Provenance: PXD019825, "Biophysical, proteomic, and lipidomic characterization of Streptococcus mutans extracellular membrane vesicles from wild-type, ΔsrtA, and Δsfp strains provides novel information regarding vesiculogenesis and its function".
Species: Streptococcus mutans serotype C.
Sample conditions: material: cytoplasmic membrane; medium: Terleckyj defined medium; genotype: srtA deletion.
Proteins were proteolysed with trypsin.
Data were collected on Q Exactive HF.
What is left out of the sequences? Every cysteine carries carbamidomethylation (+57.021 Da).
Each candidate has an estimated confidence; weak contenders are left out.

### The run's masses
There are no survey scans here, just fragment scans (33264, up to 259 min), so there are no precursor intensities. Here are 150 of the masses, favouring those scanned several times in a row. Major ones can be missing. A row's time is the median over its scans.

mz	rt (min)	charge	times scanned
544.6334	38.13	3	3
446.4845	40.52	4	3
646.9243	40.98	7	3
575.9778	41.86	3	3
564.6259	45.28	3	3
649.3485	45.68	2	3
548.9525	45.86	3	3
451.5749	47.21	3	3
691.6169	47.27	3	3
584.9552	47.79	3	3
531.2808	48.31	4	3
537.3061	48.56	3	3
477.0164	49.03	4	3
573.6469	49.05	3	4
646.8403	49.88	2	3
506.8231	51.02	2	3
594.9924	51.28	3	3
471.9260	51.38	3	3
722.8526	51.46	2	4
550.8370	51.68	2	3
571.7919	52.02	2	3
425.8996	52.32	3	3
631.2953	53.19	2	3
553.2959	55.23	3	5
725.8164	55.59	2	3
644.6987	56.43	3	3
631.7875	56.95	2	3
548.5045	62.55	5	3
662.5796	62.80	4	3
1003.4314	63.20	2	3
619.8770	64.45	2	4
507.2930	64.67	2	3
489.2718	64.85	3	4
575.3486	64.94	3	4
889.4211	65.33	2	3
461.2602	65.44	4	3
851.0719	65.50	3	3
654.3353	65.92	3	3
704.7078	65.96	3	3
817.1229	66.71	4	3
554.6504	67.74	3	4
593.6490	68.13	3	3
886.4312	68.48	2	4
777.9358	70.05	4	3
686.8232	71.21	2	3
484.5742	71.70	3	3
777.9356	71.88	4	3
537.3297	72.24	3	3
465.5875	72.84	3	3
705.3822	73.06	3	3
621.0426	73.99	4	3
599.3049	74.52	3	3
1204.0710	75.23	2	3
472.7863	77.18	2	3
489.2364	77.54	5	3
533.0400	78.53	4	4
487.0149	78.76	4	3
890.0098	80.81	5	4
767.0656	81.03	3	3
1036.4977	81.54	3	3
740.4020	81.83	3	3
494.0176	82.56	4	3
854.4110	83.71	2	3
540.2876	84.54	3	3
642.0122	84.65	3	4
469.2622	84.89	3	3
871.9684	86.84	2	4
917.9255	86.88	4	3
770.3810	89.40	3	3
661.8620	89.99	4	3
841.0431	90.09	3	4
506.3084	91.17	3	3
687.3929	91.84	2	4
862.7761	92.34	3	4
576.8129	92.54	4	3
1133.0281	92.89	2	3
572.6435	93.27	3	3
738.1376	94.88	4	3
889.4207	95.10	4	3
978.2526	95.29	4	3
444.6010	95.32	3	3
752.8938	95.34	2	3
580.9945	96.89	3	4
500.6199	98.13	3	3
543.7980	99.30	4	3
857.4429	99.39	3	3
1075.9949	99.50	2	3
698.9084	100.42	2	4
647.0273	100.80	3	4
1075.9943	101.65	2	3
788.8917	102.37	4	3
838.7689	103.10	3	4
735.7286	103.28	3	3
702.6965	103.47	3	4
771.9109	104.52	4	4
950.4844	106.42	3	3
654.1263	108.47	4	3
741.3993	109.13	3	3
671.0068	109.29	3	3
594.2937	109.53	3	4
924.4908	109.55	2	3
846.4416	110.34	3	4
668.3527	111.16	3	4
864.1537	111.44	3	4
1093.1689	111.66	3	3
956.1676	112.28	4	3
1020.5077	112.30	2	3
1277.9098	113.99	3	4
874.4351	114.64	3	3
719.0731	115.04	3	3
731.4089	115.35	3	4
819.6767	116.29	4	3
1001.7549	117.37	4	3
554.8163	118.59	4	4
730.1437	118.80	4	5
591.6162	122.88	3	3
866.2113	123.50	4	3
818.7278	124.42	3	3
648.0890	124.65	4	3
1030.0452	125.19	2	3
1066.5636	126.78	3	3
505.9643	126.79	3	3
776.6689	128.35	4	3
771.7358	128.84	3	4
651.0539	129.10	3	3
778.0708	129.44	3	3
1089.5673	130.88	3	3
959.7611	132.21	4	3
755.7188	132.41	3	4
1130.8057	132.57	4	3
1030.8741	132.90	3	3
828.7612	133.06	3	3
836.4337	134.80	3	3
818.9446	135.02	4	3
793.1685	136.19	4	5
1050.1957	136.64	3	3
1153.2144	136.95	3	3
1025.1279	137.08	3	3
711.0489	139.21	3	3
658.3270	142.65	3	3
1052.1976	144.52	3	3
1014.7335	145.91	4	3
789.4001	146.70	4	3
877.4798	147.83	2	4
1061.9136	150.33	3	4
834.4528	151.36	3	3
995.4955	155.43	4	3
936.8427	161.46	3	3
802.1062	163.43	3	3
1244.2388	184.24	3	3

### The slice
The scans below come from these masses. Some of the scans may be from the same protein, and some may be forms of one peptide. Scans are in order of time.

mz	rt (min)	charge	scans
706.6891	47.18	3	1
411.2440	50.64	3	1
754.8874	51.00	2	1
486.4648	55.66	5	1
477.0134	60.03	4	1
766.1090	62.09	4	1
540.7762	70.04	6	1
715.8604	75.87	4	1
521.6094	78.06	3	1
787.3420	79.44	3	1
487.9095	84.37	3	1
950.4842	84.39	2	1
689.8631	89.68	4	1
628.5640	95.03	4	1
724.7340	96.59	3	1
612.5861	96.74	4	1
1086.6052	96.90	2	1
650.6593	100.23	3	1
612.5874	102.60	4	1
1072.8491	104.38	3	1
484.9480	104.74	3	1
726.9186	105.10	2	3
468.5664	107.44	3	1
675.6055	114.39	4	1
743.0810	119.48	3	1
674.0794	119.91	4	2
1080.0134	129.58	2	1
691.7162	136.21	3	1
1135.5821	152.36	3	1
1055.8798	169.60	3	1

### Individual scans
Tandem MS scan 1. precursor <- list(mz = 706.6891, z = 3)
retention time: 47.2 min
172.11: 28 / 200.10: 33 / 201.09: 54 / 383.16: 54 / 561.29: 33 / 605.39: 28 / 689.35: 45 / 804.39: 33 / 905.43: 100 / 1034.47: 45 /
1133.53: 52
Fragment matches: 561.29 -> y6 | 689.35 -> y8 | 804.39 -> y9 | 905.43 -> y10 | 1034.47 -> y11 | 1133.53 -> y12 | 200.10 -> b2 | 383.16 -> b4-NH3 | 172.11 -> a2 | 201.09 -> int AE
Rank 1: QAAEMGVGIKVETN[Deamidated]GASGVGNK, strong
From: IIABC fructose/xylitol-PTS (fxpC, Q8KWT9)

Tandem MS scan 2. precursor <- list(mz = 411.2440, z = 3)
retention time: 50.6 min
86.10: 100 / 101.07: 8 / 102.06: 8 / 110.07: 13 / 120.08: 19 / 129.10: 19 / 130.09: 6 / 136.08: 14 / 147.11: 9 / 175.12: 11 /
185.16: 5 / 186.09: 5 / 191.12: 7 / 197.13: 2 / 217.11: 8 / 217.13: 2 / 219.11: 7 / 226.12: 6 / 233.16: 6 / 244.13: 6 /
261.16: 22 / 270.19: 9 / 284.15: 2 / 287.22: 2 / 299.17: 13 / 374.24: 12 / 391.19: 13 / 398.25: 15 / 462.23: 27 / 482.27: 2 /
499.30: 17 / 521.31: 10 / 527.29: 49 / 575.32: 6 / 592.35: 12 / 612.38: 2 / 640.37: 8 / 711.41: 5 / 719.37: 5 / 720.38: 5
Fragment matches: 147.11 -> y1 | 261.16 -> y2 | 374.24 -> y3 | 521.31 -> y4 | 592.35 -> y5 | 270.19 -> b2 | 398.25 -> b3 | 527.29 -> b4 | 640.37 -> b5 | 711.41 -> b6 | 129.10 -> y1-H2O | 130.09 -> y1-NH3 | 244.13 -> y2-NH3 | 575.32 -> y5-NH3 | 191.12 -> b3-NH3(2+) | 499.30 -> a4 | 612.38 -> a5 | 219.11 -> int AF | 86.10 -> Imm-L/I | 101.07 -> Imm-Q | 102.06 -> Imm-E | 120.08 -> Imm-F
Rank 1: RIQELAFLNK, very strong
From: DNA gyrase subunit B (gyrB, A0AAX1K3A2)
Likely interfering peptide: IGQLVGSLASER, charge 3, m/z 410.57; its peaks: 175.12 -> y1 | 299.17 -> b3 | 391.19 -> y3 | 462.23 -> y4 | 719.37 -> y7

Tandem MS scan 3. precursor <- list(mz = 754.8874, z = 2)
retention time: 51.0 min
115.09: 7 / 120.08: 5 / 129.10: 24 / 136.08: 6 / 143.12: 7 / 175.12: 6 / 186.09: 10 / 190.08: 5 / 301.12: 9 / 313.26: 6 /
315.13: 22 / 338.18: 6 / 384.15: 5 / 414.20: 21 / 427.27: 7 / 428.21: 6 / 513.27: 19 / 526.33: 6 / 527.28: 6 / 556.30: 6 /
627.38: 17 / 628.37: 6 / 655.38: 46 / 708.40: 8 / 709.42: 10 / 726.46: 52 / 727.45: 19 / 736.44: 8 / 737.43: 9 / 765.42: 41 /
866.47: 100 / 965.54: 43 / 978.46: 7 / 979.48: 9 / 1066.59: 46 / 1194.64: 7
Fragment matches: 175.12 -> y1 | 338.18 -> y2 | 708.40 -> y6 | 765.42 -> y7 | 866.47 -> y8 | 965.54 -> y9 | 1066.59 -> y10 | 1194.64 -> y11 | 315.13 -> b4 | 115.09 -> a2 | 186.09 -> int GQ | 301.12 -> int DGQ | 136.08 -> Imm-Y
Rank 1: AADGQTVTGGSILYR, very strong
From: Large ribosomal subunit protein bL27 (rpmA, Q8DUQ4)

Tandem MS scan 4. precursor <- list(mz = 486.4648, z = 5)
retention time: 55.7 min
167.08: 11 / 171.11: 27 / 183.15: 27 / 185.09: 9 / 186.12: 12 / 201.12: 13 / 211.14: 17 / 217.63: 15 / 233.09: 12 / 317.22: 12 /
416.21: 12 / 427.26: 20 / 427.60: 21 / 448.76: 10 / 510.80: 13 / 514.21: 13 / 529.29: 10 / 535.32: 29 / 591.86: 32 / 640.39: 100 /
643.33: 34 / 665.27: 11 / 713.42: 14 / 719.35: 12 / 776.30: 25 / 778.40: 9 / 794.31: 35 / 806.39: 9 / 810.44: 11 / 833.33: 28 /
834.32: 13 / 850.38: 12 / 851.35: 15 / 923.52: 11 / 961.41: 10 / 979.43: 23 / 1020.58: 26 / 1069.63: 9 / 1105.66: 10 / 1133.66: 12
Fragment matches: 317.22 -> y3 | 713.42 -> y7 | 1069.63 -> y10 | 535.32 -> y10(2+) | 591.86 -> y11(2+) | 640.39 -> y12(2+) | 427.26 -> y12(3+) | 171.11 -> b2 | 427.60 -> y12(3+) 13C
Rank 1: AVEMDRFN[Deamidated]GKPLISRPVAEGIK, very weak
From: IIABC fructose/xylitol-PTS (fxpC, Q8KWT9), if the peptide is right

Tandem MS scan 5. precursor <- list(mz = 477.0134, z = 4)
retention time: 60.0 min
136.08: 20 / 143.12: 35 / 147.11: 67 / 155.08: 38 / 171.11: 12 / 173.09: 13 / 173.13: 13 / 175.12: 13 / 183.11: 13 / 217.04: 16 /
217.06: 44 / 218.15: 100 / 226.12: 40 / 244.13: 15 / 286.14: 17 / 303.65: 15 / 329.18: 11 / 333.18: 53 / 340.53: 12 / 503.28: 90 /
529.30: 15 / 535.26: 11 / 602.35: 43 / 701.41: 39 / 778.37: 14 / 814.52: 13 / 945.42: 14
Fragment matches: 147.11 -> y1 | 218.15 -> y2 | 333.18 -> y3 | 503.28 -> y5 | 602.35 -> y6 | 701.41 -> y7 | 945.42 -> b9-H2O | 173.09 -> a2 | 143.12 -> int GI-CO | 171.11 -> int GI | 244.13 -> int DK | 286.14 -> int GID
Rank 1: EALDKFGSDKIVVGIDAK, strong
From: 1-(5-phosphoribosyl)-5-[(5-phosphoribosylamino)methylideneamino] imidazole-4-carboxamide isomerase (hisA, Q8DTR2)

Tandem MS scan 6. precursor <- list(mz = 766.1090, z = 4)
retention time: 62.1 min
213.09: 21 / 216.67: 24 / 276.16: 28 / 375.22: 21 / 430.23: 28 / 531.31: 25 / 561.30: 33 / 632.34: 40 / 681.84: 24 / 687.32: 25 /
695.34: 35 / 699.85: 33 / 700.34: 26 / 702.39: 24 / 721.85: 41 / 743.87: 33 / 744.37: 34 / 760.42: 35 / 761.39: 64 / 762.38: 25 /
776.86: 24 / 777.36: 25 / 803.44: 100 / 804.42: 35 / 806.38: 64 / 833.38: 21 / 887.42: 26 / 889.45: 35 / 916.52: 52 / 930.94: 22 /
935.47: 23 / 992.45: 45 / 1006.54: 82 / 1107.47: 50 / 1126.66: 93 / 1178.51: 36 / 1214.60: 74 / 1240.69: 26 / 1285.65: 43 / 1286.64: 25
Fragment matches: nothing assigned
Rank 1: no peptide assigned
A peptide near this m/z would explain some peaks: IIAHSVQDAALADGEGCLSVDR, charge 3, m/z 766.37; its peaks: 806.38 -> y7 | 992.45 -> y9 | 1006.54 -> b10 | 1107.47 -> y10 | 1178.51 -> y11

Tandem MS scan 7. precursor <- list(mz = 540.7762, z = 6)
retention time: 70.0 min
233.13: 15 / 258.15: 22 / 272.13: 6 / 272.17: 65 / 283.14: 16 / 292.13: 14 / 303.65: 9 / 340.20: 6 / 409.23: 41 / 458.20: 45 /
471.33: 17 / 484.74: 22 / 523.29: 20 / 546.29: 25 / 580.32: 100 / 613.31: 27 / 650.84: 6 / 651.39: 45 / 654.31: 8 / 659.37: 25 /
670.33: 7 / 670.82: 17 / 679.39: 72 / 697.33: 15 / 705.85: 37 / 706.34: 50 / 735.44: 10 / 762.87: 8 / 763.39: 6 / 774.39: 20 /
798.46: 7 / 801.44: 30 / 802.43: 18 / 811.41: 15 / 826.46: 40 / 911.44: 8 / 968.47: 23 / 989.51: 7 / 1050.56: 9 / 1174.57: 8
Fragment matches: nothing assigned
Rank 1: no reliable match

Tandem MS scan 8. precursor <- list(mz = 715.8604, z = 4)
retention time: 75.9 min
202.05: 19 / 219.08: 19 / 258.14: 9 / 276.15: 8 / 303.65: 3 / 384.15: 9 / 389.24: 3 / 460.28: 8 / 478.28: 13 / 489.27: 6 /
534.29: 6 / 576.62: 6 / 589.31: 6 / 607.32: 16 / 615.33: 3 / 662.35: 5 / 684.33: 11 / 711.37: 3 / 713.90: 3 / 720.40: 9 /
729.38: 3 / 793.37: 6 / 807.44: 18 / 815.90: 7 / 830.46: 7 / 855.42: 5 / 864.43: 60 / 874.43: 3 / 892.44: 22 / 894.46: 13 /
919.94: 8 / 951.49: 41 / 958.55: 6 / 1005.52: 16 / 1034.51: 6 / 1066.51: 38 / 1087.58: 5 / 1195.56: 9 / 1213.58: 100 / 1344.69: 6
Fragment matches: 276.15 -> y2 | 389.24 -> y3 | 460.28 -> y4 | 589.31 -> y5 | 830.46 -> y7 | 958.55 -> y8 | 1087.58 -> y9 | 1344.69 -> y11 | 815.90 -> y14(2+) | 864.43 -> y15(2+) | 576.62 -> y15(3+) | 1066.51 -> y18(2+) | 729.38 -> b7 | 892.44 -> b8 | 1005.52 -> b9 | 258.14 -> y2-H2O | 855.42 -> y15-H2O(2+) | 919.94 -> y16-NH3(2+) | 874.43 -> b8-H2O | 384.15 -> int PGND | 534.29 -> int IKEY
Rank 1: VGSDIKEYIQPGNDQEEKLQEALEK, very strong
From: DNA gyrase subunit B (gyrB, A0AAX1K3A2)
Likely interfering peptide: AM[Oxidation]FDGSSIEGFVR, charge 2, m/z 716.33; its peaks: 219.08 -> b2 | 478.28 -> y4 | 607.32 -> y5 | 720.40 -> y6 | 807.44 -> y7 | 894.46 -> y8 | 951.49 -> y9 | 1213.58 -> y11

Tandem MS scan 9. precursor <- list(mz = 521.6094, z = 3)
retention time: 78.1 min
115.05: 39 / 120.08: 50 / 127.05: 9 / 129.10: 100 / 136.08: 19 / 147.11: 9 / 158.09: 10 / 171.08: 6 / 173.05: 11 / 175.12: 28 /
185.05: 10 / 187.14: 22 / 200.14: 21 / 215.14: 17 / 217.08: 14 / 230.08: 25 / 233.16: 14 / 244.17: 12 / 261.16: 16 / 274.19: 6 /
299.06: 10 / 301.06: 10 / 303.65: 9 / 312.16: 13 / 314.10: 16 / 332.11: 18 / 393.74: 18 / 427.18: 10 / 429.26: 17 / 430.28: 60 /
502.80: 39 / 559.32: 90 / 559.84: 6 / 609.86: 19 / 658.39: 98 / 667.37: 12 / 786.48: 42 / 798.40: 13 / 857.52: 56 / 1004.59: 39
Fragment matches: 175.12 -> y1 | 274.19 -> y2 | 430.28 -> y4 | 559.32 -> y5 | 658.39 -> y6 | 786.48 -> y7 | 393.74 -> y7(2+) | 857.52 -> y8 | 429.26 -> y8(2+) | 1004.59 -> y9 | 502.80 -> y9(2+) | 609.86 -> y11(2+) | 667.37 -> y12(2+) | 115.05 -> b2 | 230.08 -> b3 | 158.09 -> y1-NH3 | 173.05 -> int GD | 187.14 -> int TL-CO | 200.14 -> int AK | 215.14 -> int TL | 217.08 -> int DT | 233.16 -> int LF-CO | 261.16 -> int LF | 314.10 -> int DDT-H2O | 332.11 -> int DDT | 120.08 -> Imm-F
Rank 1: GGDDTLFAKVEGVVR, very strong
From: Large ribosomal subunit protein bL27 (rpmA, Q8DUQ4)

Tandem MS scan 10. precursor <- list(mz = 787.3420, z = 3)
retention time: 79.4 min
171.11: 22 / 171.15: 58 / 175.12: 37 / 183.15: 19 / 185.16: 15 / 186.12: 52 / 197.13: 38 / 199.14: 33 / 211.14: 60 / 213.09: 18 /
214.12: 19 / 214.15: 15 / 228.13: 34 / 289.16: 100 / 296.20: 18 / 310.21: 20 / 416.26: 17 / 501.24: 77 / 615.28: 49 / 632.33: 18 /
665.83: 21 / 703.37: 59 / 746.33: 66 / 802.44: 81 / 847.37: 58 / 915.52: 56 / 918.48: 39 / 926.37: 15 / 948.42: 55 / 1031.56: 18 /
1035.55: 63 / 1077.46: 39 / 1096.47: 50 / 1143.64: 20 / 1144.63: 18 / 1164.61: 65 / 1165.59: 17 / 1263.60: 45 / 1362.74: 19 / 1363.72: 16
Fragment matches: 175.12 -> y1 | 289.16 -> y2 | 501.24 -> y4 | 615.28 -> y5 | 746.33 -> y6 | 847.37 -> y7 | 948.42 -> y8 | 1077.46 -> y9 | 171.11 -> b2 | 228.13 -> b3 | 1096.47 -> b10
Rank 1: GLGEMDDHQLWETTMNPDNR with an M+1 precursor, very strong
From: DNA gyrase subunit B (gyrB, A0AAX1K3A2)

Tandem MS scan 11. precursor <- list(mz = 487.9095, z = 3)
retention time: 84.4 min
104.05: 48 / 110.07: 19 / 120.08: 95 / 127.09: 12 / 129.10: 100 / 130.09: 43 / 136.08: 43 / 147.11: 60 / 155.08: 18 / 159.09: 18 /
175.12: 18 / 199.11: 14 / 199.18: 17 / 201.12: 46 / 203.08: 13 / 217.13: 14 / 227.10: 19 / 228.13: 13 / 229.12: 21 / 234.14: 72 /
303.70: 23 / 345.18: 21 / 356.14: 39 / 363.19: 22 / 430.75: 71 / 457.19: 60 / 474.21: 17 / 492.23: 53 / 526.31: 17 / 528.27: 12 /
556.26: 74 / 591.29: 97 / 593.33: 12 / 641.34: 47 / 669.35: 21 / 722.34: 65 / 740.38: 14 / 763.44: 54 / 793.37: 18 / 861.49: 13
Fragment matches: 147.11 -> y1 | 234.14 -> y2 | 363.19 -> y3 | 492.23 -> y4 | 591.29 -> y5 | 722.34 -> y6 | 793.37 -> y7 | 199.11 -> b2 | 457.19 -> b4 | 556.26 -> b5 | 669.35 -> b6 | 740.38 -> b7 | 129.10 -> y1-H2O | 130.09 -> y1-NH3 | 345.18 -> y3-H2O | 474.21 -> y4-H2O | 528.27 -> a5 | 201.12 -> int EV-CO | 203.08 -> int AM | 227.10 -> int PE | 229.12 -> int EV | 356.14 -> int PEE | 104.05 -> Imm-M
Rank 1: TPEEVLAMVEESK, very strong
From: Ascorbate-specific PTS system EIIA component (rmpA, Q93DA9)

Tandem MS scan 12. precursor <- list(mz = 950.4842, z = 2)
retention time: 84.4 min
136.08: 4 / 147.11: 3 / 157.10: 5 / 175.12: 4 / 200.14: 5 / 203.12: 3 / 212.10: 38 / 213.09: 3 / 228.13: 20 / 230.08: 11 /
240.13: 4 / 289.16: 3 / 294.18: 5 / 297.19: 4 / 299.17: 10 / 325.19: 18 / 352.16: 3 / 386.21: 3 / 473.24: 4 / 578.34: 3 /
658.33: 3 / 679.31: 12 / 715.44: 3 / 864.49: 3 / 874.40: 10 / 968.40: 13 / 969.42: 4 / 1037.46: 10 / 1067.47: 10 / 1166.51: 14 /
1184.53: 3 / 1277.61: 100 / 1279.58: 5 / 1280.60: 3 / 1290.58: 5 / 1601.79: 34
Fragment matches: 175.12 -> y1 | 289.16 -> y3 | 679.31 -> y6 | 968.40 -> y9 | 1067.47 -> y10 | 1277.61 -> y12 | 1601.79 -> y15 | 228.13 -> b2 | 299.17 -> b3 | 200.14 -> a2 | 212.10 -> int PN | 230.08 -> int DN | 325.19 -> int PNI
Rank 1: NLAPNIPIVSSDNFEGGR, strong
From: Sucrose operon repressor (scrR, Q54430)

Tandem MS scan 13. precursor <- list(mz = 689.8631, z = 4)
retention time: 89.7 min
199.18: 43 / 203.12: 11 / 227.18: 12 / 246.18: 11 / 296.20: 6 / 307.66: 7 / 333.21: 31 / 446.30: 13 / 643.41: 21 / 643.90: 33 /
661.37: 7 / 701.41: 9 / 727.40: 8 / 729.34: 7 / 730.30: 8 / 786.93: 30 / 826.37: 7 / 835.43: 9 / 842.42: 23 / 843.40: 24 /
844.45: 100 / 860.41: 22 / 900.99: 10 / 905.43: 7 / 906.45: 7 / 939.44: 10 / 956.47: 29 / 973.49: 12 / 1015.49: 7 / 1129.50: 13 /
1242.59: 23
Fragment matches: 246.18 -> y2 | 333.21 -> y3 | 446.30 -> y4 | 786.93 -> y15(2+) | 844.45 -> y16(2+) | 900.99 -> y17(2+) | 227.18 -> b2 | 727.40 -> b6 | 842.42 -> b7 | 956.47 -> b8 | 939.44 -> b8-NH3 | 199.18 -> a2
Rank 1: ILKENEDNLN[Deamidated]GDDVREGLTAIISVK, weak
From: DNA gyrase subunit B (gyrB, A0AAX1K3A2), if the peptide is right

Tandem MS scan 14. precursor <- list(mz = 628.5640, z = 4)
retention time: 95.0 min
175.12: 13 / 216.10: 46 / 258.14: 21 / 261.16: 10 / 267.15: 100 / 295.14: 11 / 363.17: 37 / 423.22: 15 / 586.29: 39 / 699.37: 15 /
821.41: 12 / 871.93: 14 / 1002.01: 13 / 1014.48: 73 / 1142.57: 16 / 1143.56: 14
Fragment matches: 423.22 -> y3 | 586.29 -> y4 | 699.37 -> y5 | 1014.48 -> y8 | 295.14 -> b2 | 258.14 -> y2-H2O | 267.15 -> a2 | 216.10 -> int SQ | 261.16 -> int FI | 363.17 -> int FSQ
Rank 1: FFSQFIKEDNIKDAELYFEK, strong
From: VTT domain-containing protein (IGS65_009030, A0AAX1K229)

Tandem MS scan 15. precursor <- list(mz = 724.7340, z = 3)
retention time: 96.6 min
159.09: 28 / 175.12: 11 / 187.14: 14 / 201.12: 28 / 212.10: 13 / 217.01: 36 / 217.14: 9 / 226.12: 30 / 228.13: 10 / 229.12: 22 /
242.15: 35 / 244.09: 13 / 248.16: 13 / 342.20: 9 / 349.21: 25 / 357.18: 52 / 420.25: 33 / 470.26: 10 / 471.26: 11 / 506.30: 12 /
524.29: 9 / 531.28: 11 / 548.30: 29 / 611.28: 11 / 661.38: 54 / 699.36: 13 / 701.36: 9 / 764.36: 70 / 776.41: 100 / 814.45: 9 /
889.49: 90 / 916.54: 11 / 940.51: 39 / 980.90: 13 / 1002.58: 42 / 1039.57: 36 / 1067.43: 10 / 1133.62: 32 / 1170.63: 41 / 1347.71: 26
Fragment matches: 248.16 -> y2 | 349.21 -> y3 | 420.25 -> y4 | 548.30 -> y5 | 661.38 -> y6 | 776.41 -> y7 | 889.49 -> y8 | 1002.58 -> y9 | 1133.62 -> y10 | 1347.71 -> y12 | 242.15 -> b2 | 357.18 -> b3 | 470.26 -> b4 | 940.51 -> b8 | 1039.57 -> b9 | 1170.63 -> b10 | 531.28 -> y5-NH3 | 201.12 -> int DL-CO | 228.13 -> int LN | 229.12 -> int DL | 244.09 -> int QD | 342.20 -> int DLL | 471.26 -> int LNKD
Rank 1: IQDLLNKDVMLLDLQATTK, very strong
From: IIABC fructose/xylitol-PTS (fxpC, Q8KWT9)

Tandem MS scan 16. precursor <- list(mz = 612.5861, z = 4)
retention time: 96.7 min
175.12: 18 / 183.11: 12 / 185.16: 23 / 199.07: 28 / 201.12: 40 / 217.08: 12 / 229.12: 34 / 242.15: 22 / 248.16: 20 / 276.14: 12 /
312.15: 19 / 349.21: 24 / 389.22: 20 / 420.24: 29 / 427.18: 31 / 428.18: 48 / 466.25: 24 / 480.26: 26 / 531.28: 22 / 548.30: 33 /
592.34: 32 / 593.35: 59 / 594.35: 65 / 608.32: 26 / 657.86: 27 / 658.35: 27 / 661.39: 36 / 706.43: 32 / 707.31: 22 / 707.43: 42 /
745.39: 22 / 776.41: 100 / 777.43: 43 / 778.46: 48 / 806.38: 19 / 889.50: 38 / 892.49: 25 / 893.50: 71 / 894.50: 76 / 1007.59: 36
Compared with scan 15, this peptide measures about 275.14 Da heavier. The peaks in common include that scan's y2, y3, y4, y5, y6, y7 and y8. Shifted by that mass: that scan's b4 to 745.39 (b6 here).
Fragment matches: 248.16 -> y2 | 349.21 -> y3 | 420.24 -> y4 | 548.30 -> y5 | 661.39 -> y6 | 776.41 -> y7 | 889.50 -> y8 | 276.14 -> b2 | 389.22 -> b3 | 745.39 -> b6 | 608.32 -> b10(2+) | 657.86 -> b11(2+) | 531.28 -> y5-NH3
Rank 1: M[Oxidation]KIQDLLNKDVMLLDLQATTK, very strong
From: IIABC fructose/xylitol-PTS (fxpC, Q8KWT9)

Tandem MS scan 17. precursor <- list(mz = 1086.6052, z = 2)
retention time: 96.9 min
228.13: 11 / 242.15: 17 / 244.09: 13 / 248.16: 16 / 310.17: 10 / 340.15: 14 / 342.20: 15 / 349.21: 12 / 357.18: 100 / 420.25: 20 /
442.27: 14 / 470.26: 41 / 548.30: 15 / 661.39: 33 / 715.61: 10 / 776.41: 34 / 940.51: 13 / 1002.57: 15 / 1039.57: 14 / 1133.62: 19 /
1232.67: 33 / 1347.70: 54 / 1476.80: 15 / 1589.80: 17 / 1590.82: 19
Same neutral mass as scan 15, in a different charge state and at about the same time. The peaks in common include scan 15's y3, y4, y5, y6, y7, y9, y10 and y12.
Fragment matches: 248.16 -> y2 | 349.21 -> y3 | 420.25 -> y4 | 548.30 -> y5 | 661.39 -> y6 | 776.41 -> y7 | 1002.57 -> y9 | 1133.62 -> y10 | 1232.67 -> y11 | 1347.70 -> y12 | 242.15 -> b2 | 357.18 -> b3 | 470.26 -> b4 | 940.51 -> b8 | 1039.57 -> b9 | 340.15 -> b3-NH3 | 442.27 -> a4 | 228.13 -> int LN | 244.09 -> int QD | 342.20 -> int DLL
Rank 1: IQDLLNKDVMLLDLQATTK, very strong
From: IIABC fructose/xylitol-PTS (fxpC, Q8KWT9)

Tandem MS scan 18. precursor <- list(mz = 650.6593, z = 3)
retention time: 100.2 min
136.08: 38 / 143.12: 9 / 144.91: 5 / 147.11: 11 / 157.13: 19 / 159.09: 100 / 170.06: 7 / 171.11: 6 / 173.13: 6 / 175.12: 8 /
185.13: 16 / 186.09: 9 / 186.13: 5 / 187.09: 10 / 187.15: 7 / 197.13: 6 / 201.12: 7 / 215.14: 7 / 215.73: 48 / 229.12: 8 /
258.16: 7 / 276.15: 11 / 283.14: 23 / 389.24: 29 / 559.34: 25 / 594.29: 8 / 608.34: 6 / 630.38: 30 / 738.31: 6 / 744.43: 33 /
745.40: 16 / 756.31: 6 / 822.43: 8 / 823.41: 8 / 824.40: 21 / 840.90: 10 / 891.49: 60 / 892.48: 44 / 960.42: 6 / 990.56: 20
Fragment matches: nothing assigned
Rank 1: not identified

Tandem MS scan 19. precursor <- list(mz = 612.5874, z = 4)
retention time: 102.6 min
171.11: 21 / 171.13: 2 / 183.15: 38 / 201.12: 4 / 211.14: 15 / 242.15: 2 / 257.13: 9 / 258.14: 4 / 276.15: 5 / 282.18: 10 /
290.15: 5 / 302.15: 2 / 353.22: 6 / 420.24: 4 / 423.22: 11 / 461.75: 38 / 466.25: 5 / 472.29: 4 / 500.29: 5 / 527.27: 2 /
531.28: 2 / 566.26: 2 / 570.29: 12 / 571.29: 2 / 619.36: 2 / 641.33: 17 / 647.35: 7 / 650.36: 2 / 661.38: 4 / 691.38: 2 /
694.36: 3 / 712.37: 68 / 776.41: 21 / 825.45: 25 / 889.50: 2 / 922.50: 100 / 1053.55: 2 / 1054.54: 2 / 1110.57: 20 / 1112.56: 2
Fragment matches: 420.24 -> y4 | 661.38 -> y6 | 776.41 -> y7 | 889.50 -> y8 | 531.28 -> y5-NH3 | 712.37 -> b6-NH3 | 825.45 -> b7-NH3
Rank 1: MKIQDLLNKDVM[Oxidation]LLDLQATTK, weak or M[Oxidation]KIQDLLNKDVMLLDLQATTK, very weak
Too few site-determining ions to place the modification firmly.
From: IIABC fructose/xylitol-PTS (fxpC, Q8KWT9), if the peptide is right

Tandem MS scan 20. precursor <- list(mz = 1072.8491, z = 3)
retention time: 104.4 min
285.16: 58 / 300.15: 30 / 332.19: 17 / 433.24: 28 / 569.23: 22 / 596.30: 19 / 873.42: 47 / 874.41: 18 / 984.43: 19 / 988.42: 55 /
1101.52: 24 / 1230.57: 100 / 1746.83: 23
Fragment matches: 332.19 -> y3 | 433.24 -> y4 | 596.30 -> y5 | 873.42 -> y7 | 988.42 -> y8 | 1101.52 -> y9 | 1230.57 -> y10 | 300.15 -> b3 | 984.43 -> y17-NH3(2+) | 569.23 -> int PNNQD
Rank 1: GELLTTYLNQVPNNQDSVELDNYYTGQK, strong
From: Rqc2 homolog RqcH (rqcH, A0AAX1K3R5)

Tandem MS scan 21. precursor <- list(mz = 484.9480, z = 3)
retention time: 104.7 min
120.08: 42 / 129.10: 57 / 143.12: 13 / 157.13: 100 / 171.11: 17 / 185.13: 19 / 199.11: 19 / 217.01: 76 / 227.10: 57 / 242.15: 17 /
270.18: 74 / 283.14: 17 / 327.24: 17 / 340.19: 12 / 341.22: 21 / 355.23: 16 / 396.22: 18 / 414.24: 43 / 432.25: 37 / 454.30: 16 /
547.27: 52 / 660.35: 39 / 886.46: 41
Fragment matches: 242.15 -> b2 | 341.22 -> b3 | 454.30 -> b4 | 129.10 -> y1-H2O | 120.08 -> Imm-F
Rank 1: QLVIVHGGGFAINK, weak
From: Acetylglutamate kinase (argB, A0AAX1K6Q7), if the peptide is right

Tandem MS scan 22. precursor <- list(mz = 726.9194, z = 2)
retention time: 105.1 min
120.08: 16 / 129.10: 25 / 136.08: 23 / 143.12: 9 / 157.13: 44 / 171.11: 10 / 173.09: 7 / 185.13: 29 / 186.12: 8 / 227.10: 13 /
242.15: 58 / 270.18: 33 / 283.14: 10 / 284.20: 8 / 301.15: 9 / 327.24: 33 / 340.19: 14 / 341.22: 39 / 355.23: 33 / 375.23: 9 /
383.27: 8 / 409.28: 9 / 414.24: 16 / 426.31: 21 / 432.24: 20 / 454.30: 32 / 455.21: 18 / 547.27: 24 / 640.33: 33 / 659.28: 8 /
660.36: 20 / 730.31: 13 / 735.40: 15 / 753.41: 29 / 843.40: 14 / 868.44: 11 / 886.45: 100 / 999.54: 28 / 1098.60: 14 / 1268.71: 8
Fragment matches: 999.54 -> y10 | 242.15 -> b2 | 341.22 -> b3 | 454.30 -> b4 | 129.10 -> y1-H2O | 426.31 -> a4 | 120.08 -> Imm-F
Rank 1: QLVIVHGGGFAINK, weak
From: Acetylglutamate kinase (argB, A0AAX1K6Q7), if the peptide is right

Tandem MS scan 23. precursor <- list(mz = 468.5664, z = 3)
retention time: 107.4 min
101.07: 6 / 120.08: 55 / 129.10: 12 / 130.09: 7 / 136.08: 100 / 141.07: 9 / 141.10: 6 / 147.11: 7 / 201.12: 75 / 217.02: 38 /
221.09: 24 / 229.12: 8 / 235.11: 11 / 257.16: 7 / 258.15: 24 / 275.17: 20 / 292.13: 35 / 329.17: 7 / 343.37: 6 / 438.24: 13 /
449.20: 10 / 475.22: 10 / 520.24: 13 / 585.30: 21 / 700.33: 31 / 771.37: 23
Fragment matches: 147.11 -> y1 | 275.17 -> y2 | 438.24 -> y3 | 585.30 -> y4 | 700.33 -> y5 | 771.37 -> y6 | 229.12 -> b2 | 449.20 -> b4 | 520.24 -> b5 | 129.10 -> y1-H2O | 130.09 -> y1-NH3 | 257.16 -> y2-H2O | 258.15 -> y2-NH3 | 201.12 -> a2 | 221.09 -> int YG | 292.13 -> int YQ | 101.07 -> Imm-Q | 120.08 -> Imm-F | 136.08 -> Imm-Y
Rank 1: DLYGALADFYQK, very strong
From: Cysteine hydrolase (IGS65_009325, A0AAX1K2K7)

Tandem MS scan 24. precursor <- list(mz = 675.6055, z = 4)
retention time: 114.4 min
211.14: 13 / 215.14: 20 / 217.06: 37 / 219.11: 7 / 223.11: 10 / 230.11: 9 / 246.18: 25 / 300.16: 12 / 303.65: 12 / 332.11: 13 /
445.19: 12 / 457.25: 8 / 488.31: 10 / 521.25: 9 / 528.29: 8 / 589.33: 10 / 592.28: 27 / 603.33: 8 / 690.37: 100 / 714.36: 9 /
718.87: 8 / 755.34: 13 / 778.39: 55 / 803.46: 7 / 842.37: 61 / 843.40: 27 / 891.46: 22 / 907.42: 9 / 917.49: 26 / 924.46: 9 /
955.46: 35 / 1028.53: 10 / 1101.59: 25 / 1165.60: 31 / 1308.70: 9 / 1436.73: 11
Fragment matches: 246.18 -> y2 | 488.31 -> y4 | 603.33 -> y5 | 690.37 -> y6 | 803.46 -> y7 | 917.49 -> y8 | 592.28 -> y15(3+) | 589.33 -> b11(2+) | 1308.70 -> b12 | 332.11 -> int SDE | 445.19 -> int ISDE
Rank 1: LGITQIVVTHDMQFAQNISDEIVK, strong
From: Amino acid ABC transporter ATP-binding protein (IGS65_002405, A0AAX1K3Q5)
Likely interfering peptide: GIELTEAFPIISYAQAM[Oxidation]R, charge 3, m/z 676.01; its peaks: 300.16 -> b3 | 521.25 -> y4 | 714.36 -> b7 | 755.34 -> y6 | 842.37 -> y7 | 955.46 -> y8 | 1165.60 -> y10

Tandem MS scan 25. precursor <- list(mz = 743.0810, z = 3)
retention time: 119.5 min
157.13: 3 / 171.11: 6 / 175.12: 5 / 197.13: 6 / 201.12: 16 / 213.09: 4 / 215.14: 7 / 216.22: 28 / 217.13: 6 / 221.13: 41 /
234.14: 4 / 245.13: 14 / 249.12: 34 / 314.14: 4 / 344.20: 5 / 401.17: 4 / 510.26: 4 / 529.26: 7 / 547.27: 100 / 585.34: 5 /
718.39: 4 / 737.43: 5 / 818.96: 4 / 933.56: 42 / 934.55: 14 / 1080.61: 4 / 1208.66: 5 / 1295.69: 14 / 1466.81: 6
Fragment matches: 175.12 -> y1 | 737.43 -> y6 | 933.56 -> y8 | 1080.61 -> y9 | 1208.66 -> y10 | 1295.69 -> y11 | 249.12 -> b2 | 221.13 -> a2 | 585.34 -> int PFVAGL
Rank 1: TFVPFVAGLSQFPVSSFIKR, strong
From: VTT domain-containing protein (IGS65_009030, A0AAX1K229)

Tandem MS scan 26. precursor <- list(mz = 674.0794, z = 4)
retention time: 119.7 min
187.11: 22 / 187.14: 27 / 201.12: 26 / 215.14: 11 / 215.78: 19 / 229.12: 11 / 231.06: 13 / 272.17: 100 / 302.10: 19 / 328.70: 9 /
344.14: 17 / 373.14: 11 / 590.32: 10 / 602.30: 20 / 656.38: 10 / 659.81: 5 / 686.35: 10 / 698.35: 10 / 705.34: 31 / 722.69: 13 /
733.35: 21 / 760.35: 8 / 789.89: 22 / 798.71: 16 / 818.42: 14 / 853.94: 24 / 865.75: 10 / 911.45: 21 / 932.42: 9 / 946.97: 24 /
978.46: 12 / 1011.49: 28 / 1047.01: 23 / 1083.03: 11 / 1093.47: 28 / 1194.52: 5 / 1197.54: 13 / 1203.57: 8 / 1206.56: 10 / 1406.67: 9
Fragment matches: 272.17 -> y2 | 656.38 -> y5 | 328.70 -> y5(2+) | 1203.57 -> y10 | 602.30 -> y10(2+) | 659.81 -> y11(2+) | 733.35 -> y12(2+) | 789.89 -> y13(2+) | 853.94 -> y14(2+) | 911.45 -> y15(2+) | 946.97 -> y16(2+) | 1011.49 -> y17(2+) | 1047.01 -> y18(2+) | 698.35 -> y18(3+) | 760.35 -> y20(3+) | 1197.54 -> y21(2+) | 798.71 -> y21(3+) | 187.11 -> b2 | 201.12 -> int SL | 229.12 -> int LD | 231.06 -> int DD | 302.10 -> int DDA | 344.14 -> int LDD | 373.14 -> int DDAA
Rank 1: VSLDDAAEADKIFDMLMGDRVEPR, very strong
From: DNA gyrase subunit B (gyrB, A0AAX1K3A2)
Likely interfering peptide: TITMGISLLDCIDSNIEK, charge 3, m/z 675.01; its peaks: 215.14 -> b2 | 590.32 -> y5 | 705.34 -> y6 | 818.42 -> y7 | 978.46 -> y8 | 1406.67 -> y12

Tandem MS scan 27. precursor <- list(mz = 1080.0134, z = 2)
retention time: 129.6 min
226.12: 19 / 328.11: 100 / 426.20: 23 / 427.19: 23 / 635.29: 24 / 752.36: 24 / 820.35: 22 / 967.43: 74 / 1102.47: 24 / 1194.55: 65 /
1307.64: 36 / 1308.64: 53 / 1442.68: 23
Fragment matches: 635.29 -> y5 | 820.35 -> y7 | 967.43 -> y8 | 1194.55 -> y10 | 1307.64 -> y11 | 426.20 -> b4 | 752.36 -> y13-H2O(2+) | 328.11 -> int PDD | 1308.64 -> y11 13C
Rank 1: [Gln->pyro-Glu]-QVTNPDDVINLFNATEEEK, strong
From: IIABC fructose/xylitol-PTS (fxpC, Q8KWT9)

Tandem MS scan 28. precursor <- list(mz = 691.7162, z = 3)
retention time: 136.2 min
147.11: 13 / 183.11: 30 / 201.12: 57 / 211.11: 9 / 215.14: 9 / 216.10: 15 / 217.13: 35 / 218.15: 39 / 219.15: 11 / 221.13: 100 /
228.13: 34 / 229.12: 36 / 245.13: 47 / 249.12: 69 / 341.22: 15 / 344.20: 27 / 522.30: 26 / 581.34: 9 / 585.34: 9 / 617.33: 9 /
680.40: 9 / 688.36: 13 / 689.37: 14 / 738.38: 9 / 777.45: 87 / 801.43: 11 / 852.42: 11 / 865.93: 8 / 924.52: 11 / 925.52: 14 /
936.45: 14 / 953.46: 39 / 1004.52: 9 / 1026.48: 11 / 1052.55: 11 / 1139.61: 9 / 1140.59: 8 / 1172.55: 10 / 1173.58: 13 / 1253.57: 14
Fragment matches: 147.11 -> y1 | 581.34 -> y5 | 680.40 -> y6 | 777.45 -> y7 | 924.52 -> y8 | 1139.61 -> y10 | 249.12 -> b2 | 801.43 -> b8-H2O | 221.13 -> a2 | 228.13 -> int VAG | 341.22 -> int VAGL | 344.20 -> int FVP | 585.34 -> int PFVAGL | 925.52 -> y8 13C
Rank 1: TFVPFVAGLSQFPVSSFIK with an M+2 precursor, strong
From: VTT domain-containing protein (IGS65_009030, A0AAX1K229)

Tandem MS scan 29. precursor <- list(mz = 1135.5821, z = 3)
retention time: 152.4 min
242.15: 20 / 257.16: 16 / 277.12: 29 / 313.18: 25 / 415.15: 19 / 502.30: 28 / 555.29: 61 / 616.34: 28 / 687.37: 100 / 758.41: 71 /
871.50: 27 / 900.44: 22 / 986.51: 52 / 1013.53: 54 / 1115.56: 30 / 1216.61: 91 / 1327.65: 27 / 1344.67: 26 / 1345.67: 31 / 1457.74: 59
Fragment matches: 502.30 -> y4 | 616.34 -> y5 | 687.37 -> y6 | 758.41 -> y7 | 871.50 -> y8 | 986.51 -> y9 | 1115.56 -> y10 | 1216.61 -> y11 | 1457.74 -> y13 | 242.15 -> b2 | 313.18 -> b3 | 555.29 -> b5 | 900.44 -> b8 | 1013.53 -> b9 | 1344.67 -> b12 | 257.16 -> y2-H2O | 1327.65 -> y12-NH3 | 277.12 -> int FE | 1345.67 -> b12 13C
Rank 1: IQAQNPFTISDETLFEILQTEDLAANNLQK, very strong
From: Rqc2 homolog RqcH (rqcH, A0AAX1K3R5)

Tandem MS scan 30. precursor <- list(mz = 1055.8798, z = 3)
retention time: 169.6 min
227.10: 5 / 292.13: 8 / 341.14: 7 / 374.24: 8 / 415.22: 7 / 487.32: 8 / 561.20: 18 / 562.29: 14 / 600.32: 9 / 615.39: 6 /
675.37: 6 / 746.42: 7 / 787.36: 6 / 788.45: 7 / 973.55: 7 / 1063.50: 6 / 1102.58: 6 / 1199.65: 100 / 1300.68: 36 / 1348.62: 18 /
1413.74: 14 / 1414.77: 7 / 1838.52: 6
Fragment matches: nothing assigned
Rank 1: unidentified

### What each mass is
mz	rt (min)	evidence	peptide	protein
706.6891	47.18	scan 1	QAAEMGVGIKVETN[Deamidated]GASGVGNK	fxpC
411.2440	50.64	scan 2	RIQELAFLNK	gyrB
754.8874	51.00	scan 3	AADGQTVTGGSILYR	rpmA
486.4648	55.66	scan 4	AVEMDRFN[Deamidated]GKPLISRPVAEGIK (only a guess)	fxpC, if the peptide is right
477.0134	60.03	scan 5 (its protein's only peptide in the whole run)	EALDKFGSDKIVVGIDAK	hisA (rests on one peptide)
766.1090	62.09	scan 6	unknown	-
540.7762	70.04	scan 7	unknown	-
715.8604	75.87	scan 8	VGSDIKEYIQPGNDQEEKLQEALEK	gyrB
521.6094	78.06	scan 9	GGDDTLFAKVEGVVR	rpmA
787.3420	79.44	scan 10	GLGEMDDHQLWETTMNPDNR with an M+1 precursor	gyrB
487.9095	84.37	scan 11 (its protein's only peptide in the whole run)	TPEEVLAMVEESK	rmpA (rests on one peptide)
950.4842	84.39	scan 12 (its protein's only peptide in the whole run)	NLAPNIPIVSSDNFEGGR	scrR (rests on one peptide)
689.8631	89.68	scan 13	ILKENEDNLN[Deamidated]GDDVREGLTAIISVK (only a guess)	gyrB, if the peptide is right
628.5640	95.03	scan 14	FFSQFIKEDNIKDAELYFEK	VTT domain-containing protein (A0AAX1K229)
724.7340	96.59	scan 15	IQDLLNKDVMLLDLQATTK	fxpC
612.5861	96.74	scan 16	M[Oxidation]KIQDLLNKDVMLLDLQATTK	fxpC
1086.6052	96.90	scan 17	IQDLLNKDVMLLDLQATTK	fxpC
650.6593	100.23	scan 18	unknown	-
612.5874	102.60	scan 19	MKIQDLLNKDVM[Oxidation]LLDLQATTK (only a guess)	fxpC, if the peptide is right
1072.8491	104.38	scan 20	GELLTTYLNQVPNNQDSVELDNYYTGQK	rqcH
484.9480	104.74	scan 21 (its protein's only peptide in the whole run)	QLVIVHGGGFAINK (uncertain)	argB, if the peptide is right (rests on one peptide)
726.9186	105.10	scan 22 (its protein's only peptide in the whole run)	QLVIVHGGGFAINK (uncertain)	argB, if the peptide is right (rests on one peptide)
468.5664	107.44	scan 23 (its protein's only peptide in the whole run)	DLYGALADFYQK	Cysteine hydrolase (A0AAX1K2K7) (rests on one peptide)
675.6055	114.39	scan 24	LGITQIVVTHDMQFAQNISDEIVK	Amino acid ABC transporter ATP-binding protein (A0AAX1K3Q5)
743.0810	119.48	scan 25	TFVPFVAGLSQFPVSSFIKR	VTT domain-containing protein (A0AAX1K229)
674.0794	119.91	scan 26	VSLDDAAEADKIFDMLMGDRVEPR	gyrB
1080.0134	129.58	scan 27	[Gln->pyro-Glu]-QVTNPDDVINLFNATEEEK	fxpC
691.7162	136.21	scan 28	TFVPFVAGLSQFPVSSFIK with an M+2 precursor	VTT domain-containing protein (A0AAX1K229)
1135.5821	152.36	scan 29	IQAQNPFTISDETLFEILQTEDLAANNLQK	rqcH
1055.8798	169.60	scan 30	unknown	-

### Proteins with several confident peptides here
- Scans 1, 15, 16, 17 and 27: 4 peptides of IIABC fructose/xylitol-PTS (fxpC, Q8KWT9). These scans cover residues 1-21, 135-153 and 192-213 of its 655 residues. Scans 4 and 19 may belong here too.
- Scans 2, 8, 10 and 26: 4 peptides of DNA gyrase subunit B (gyrB, A0AAX1K3A2). These scans cover residues 199-208, 549-573, 588-607 and 612-635 of its 650 residues. Scan 13 may belong here too.
- Scans 3 and 9: 2 peptides of Large ribosomal subunit protein bL27 (rpmA, Q8DUQ4). These scans cover residues 36-50 and 65-79 of its 97 residues.
- Scans 14, 25 and 28: 3 peptides of VTT domain-containing protein (IGS65_009030, A0AAX1K229). These scans cover residues 101-120 and 137-156 of its 212 residues.
- Scans 20 and 29: 2 peptides of Rqc2 homolog RqcH (rqcH, A0AAX1K3R5). These scans cover residues 168-197 and 313-340 of its 549 residues.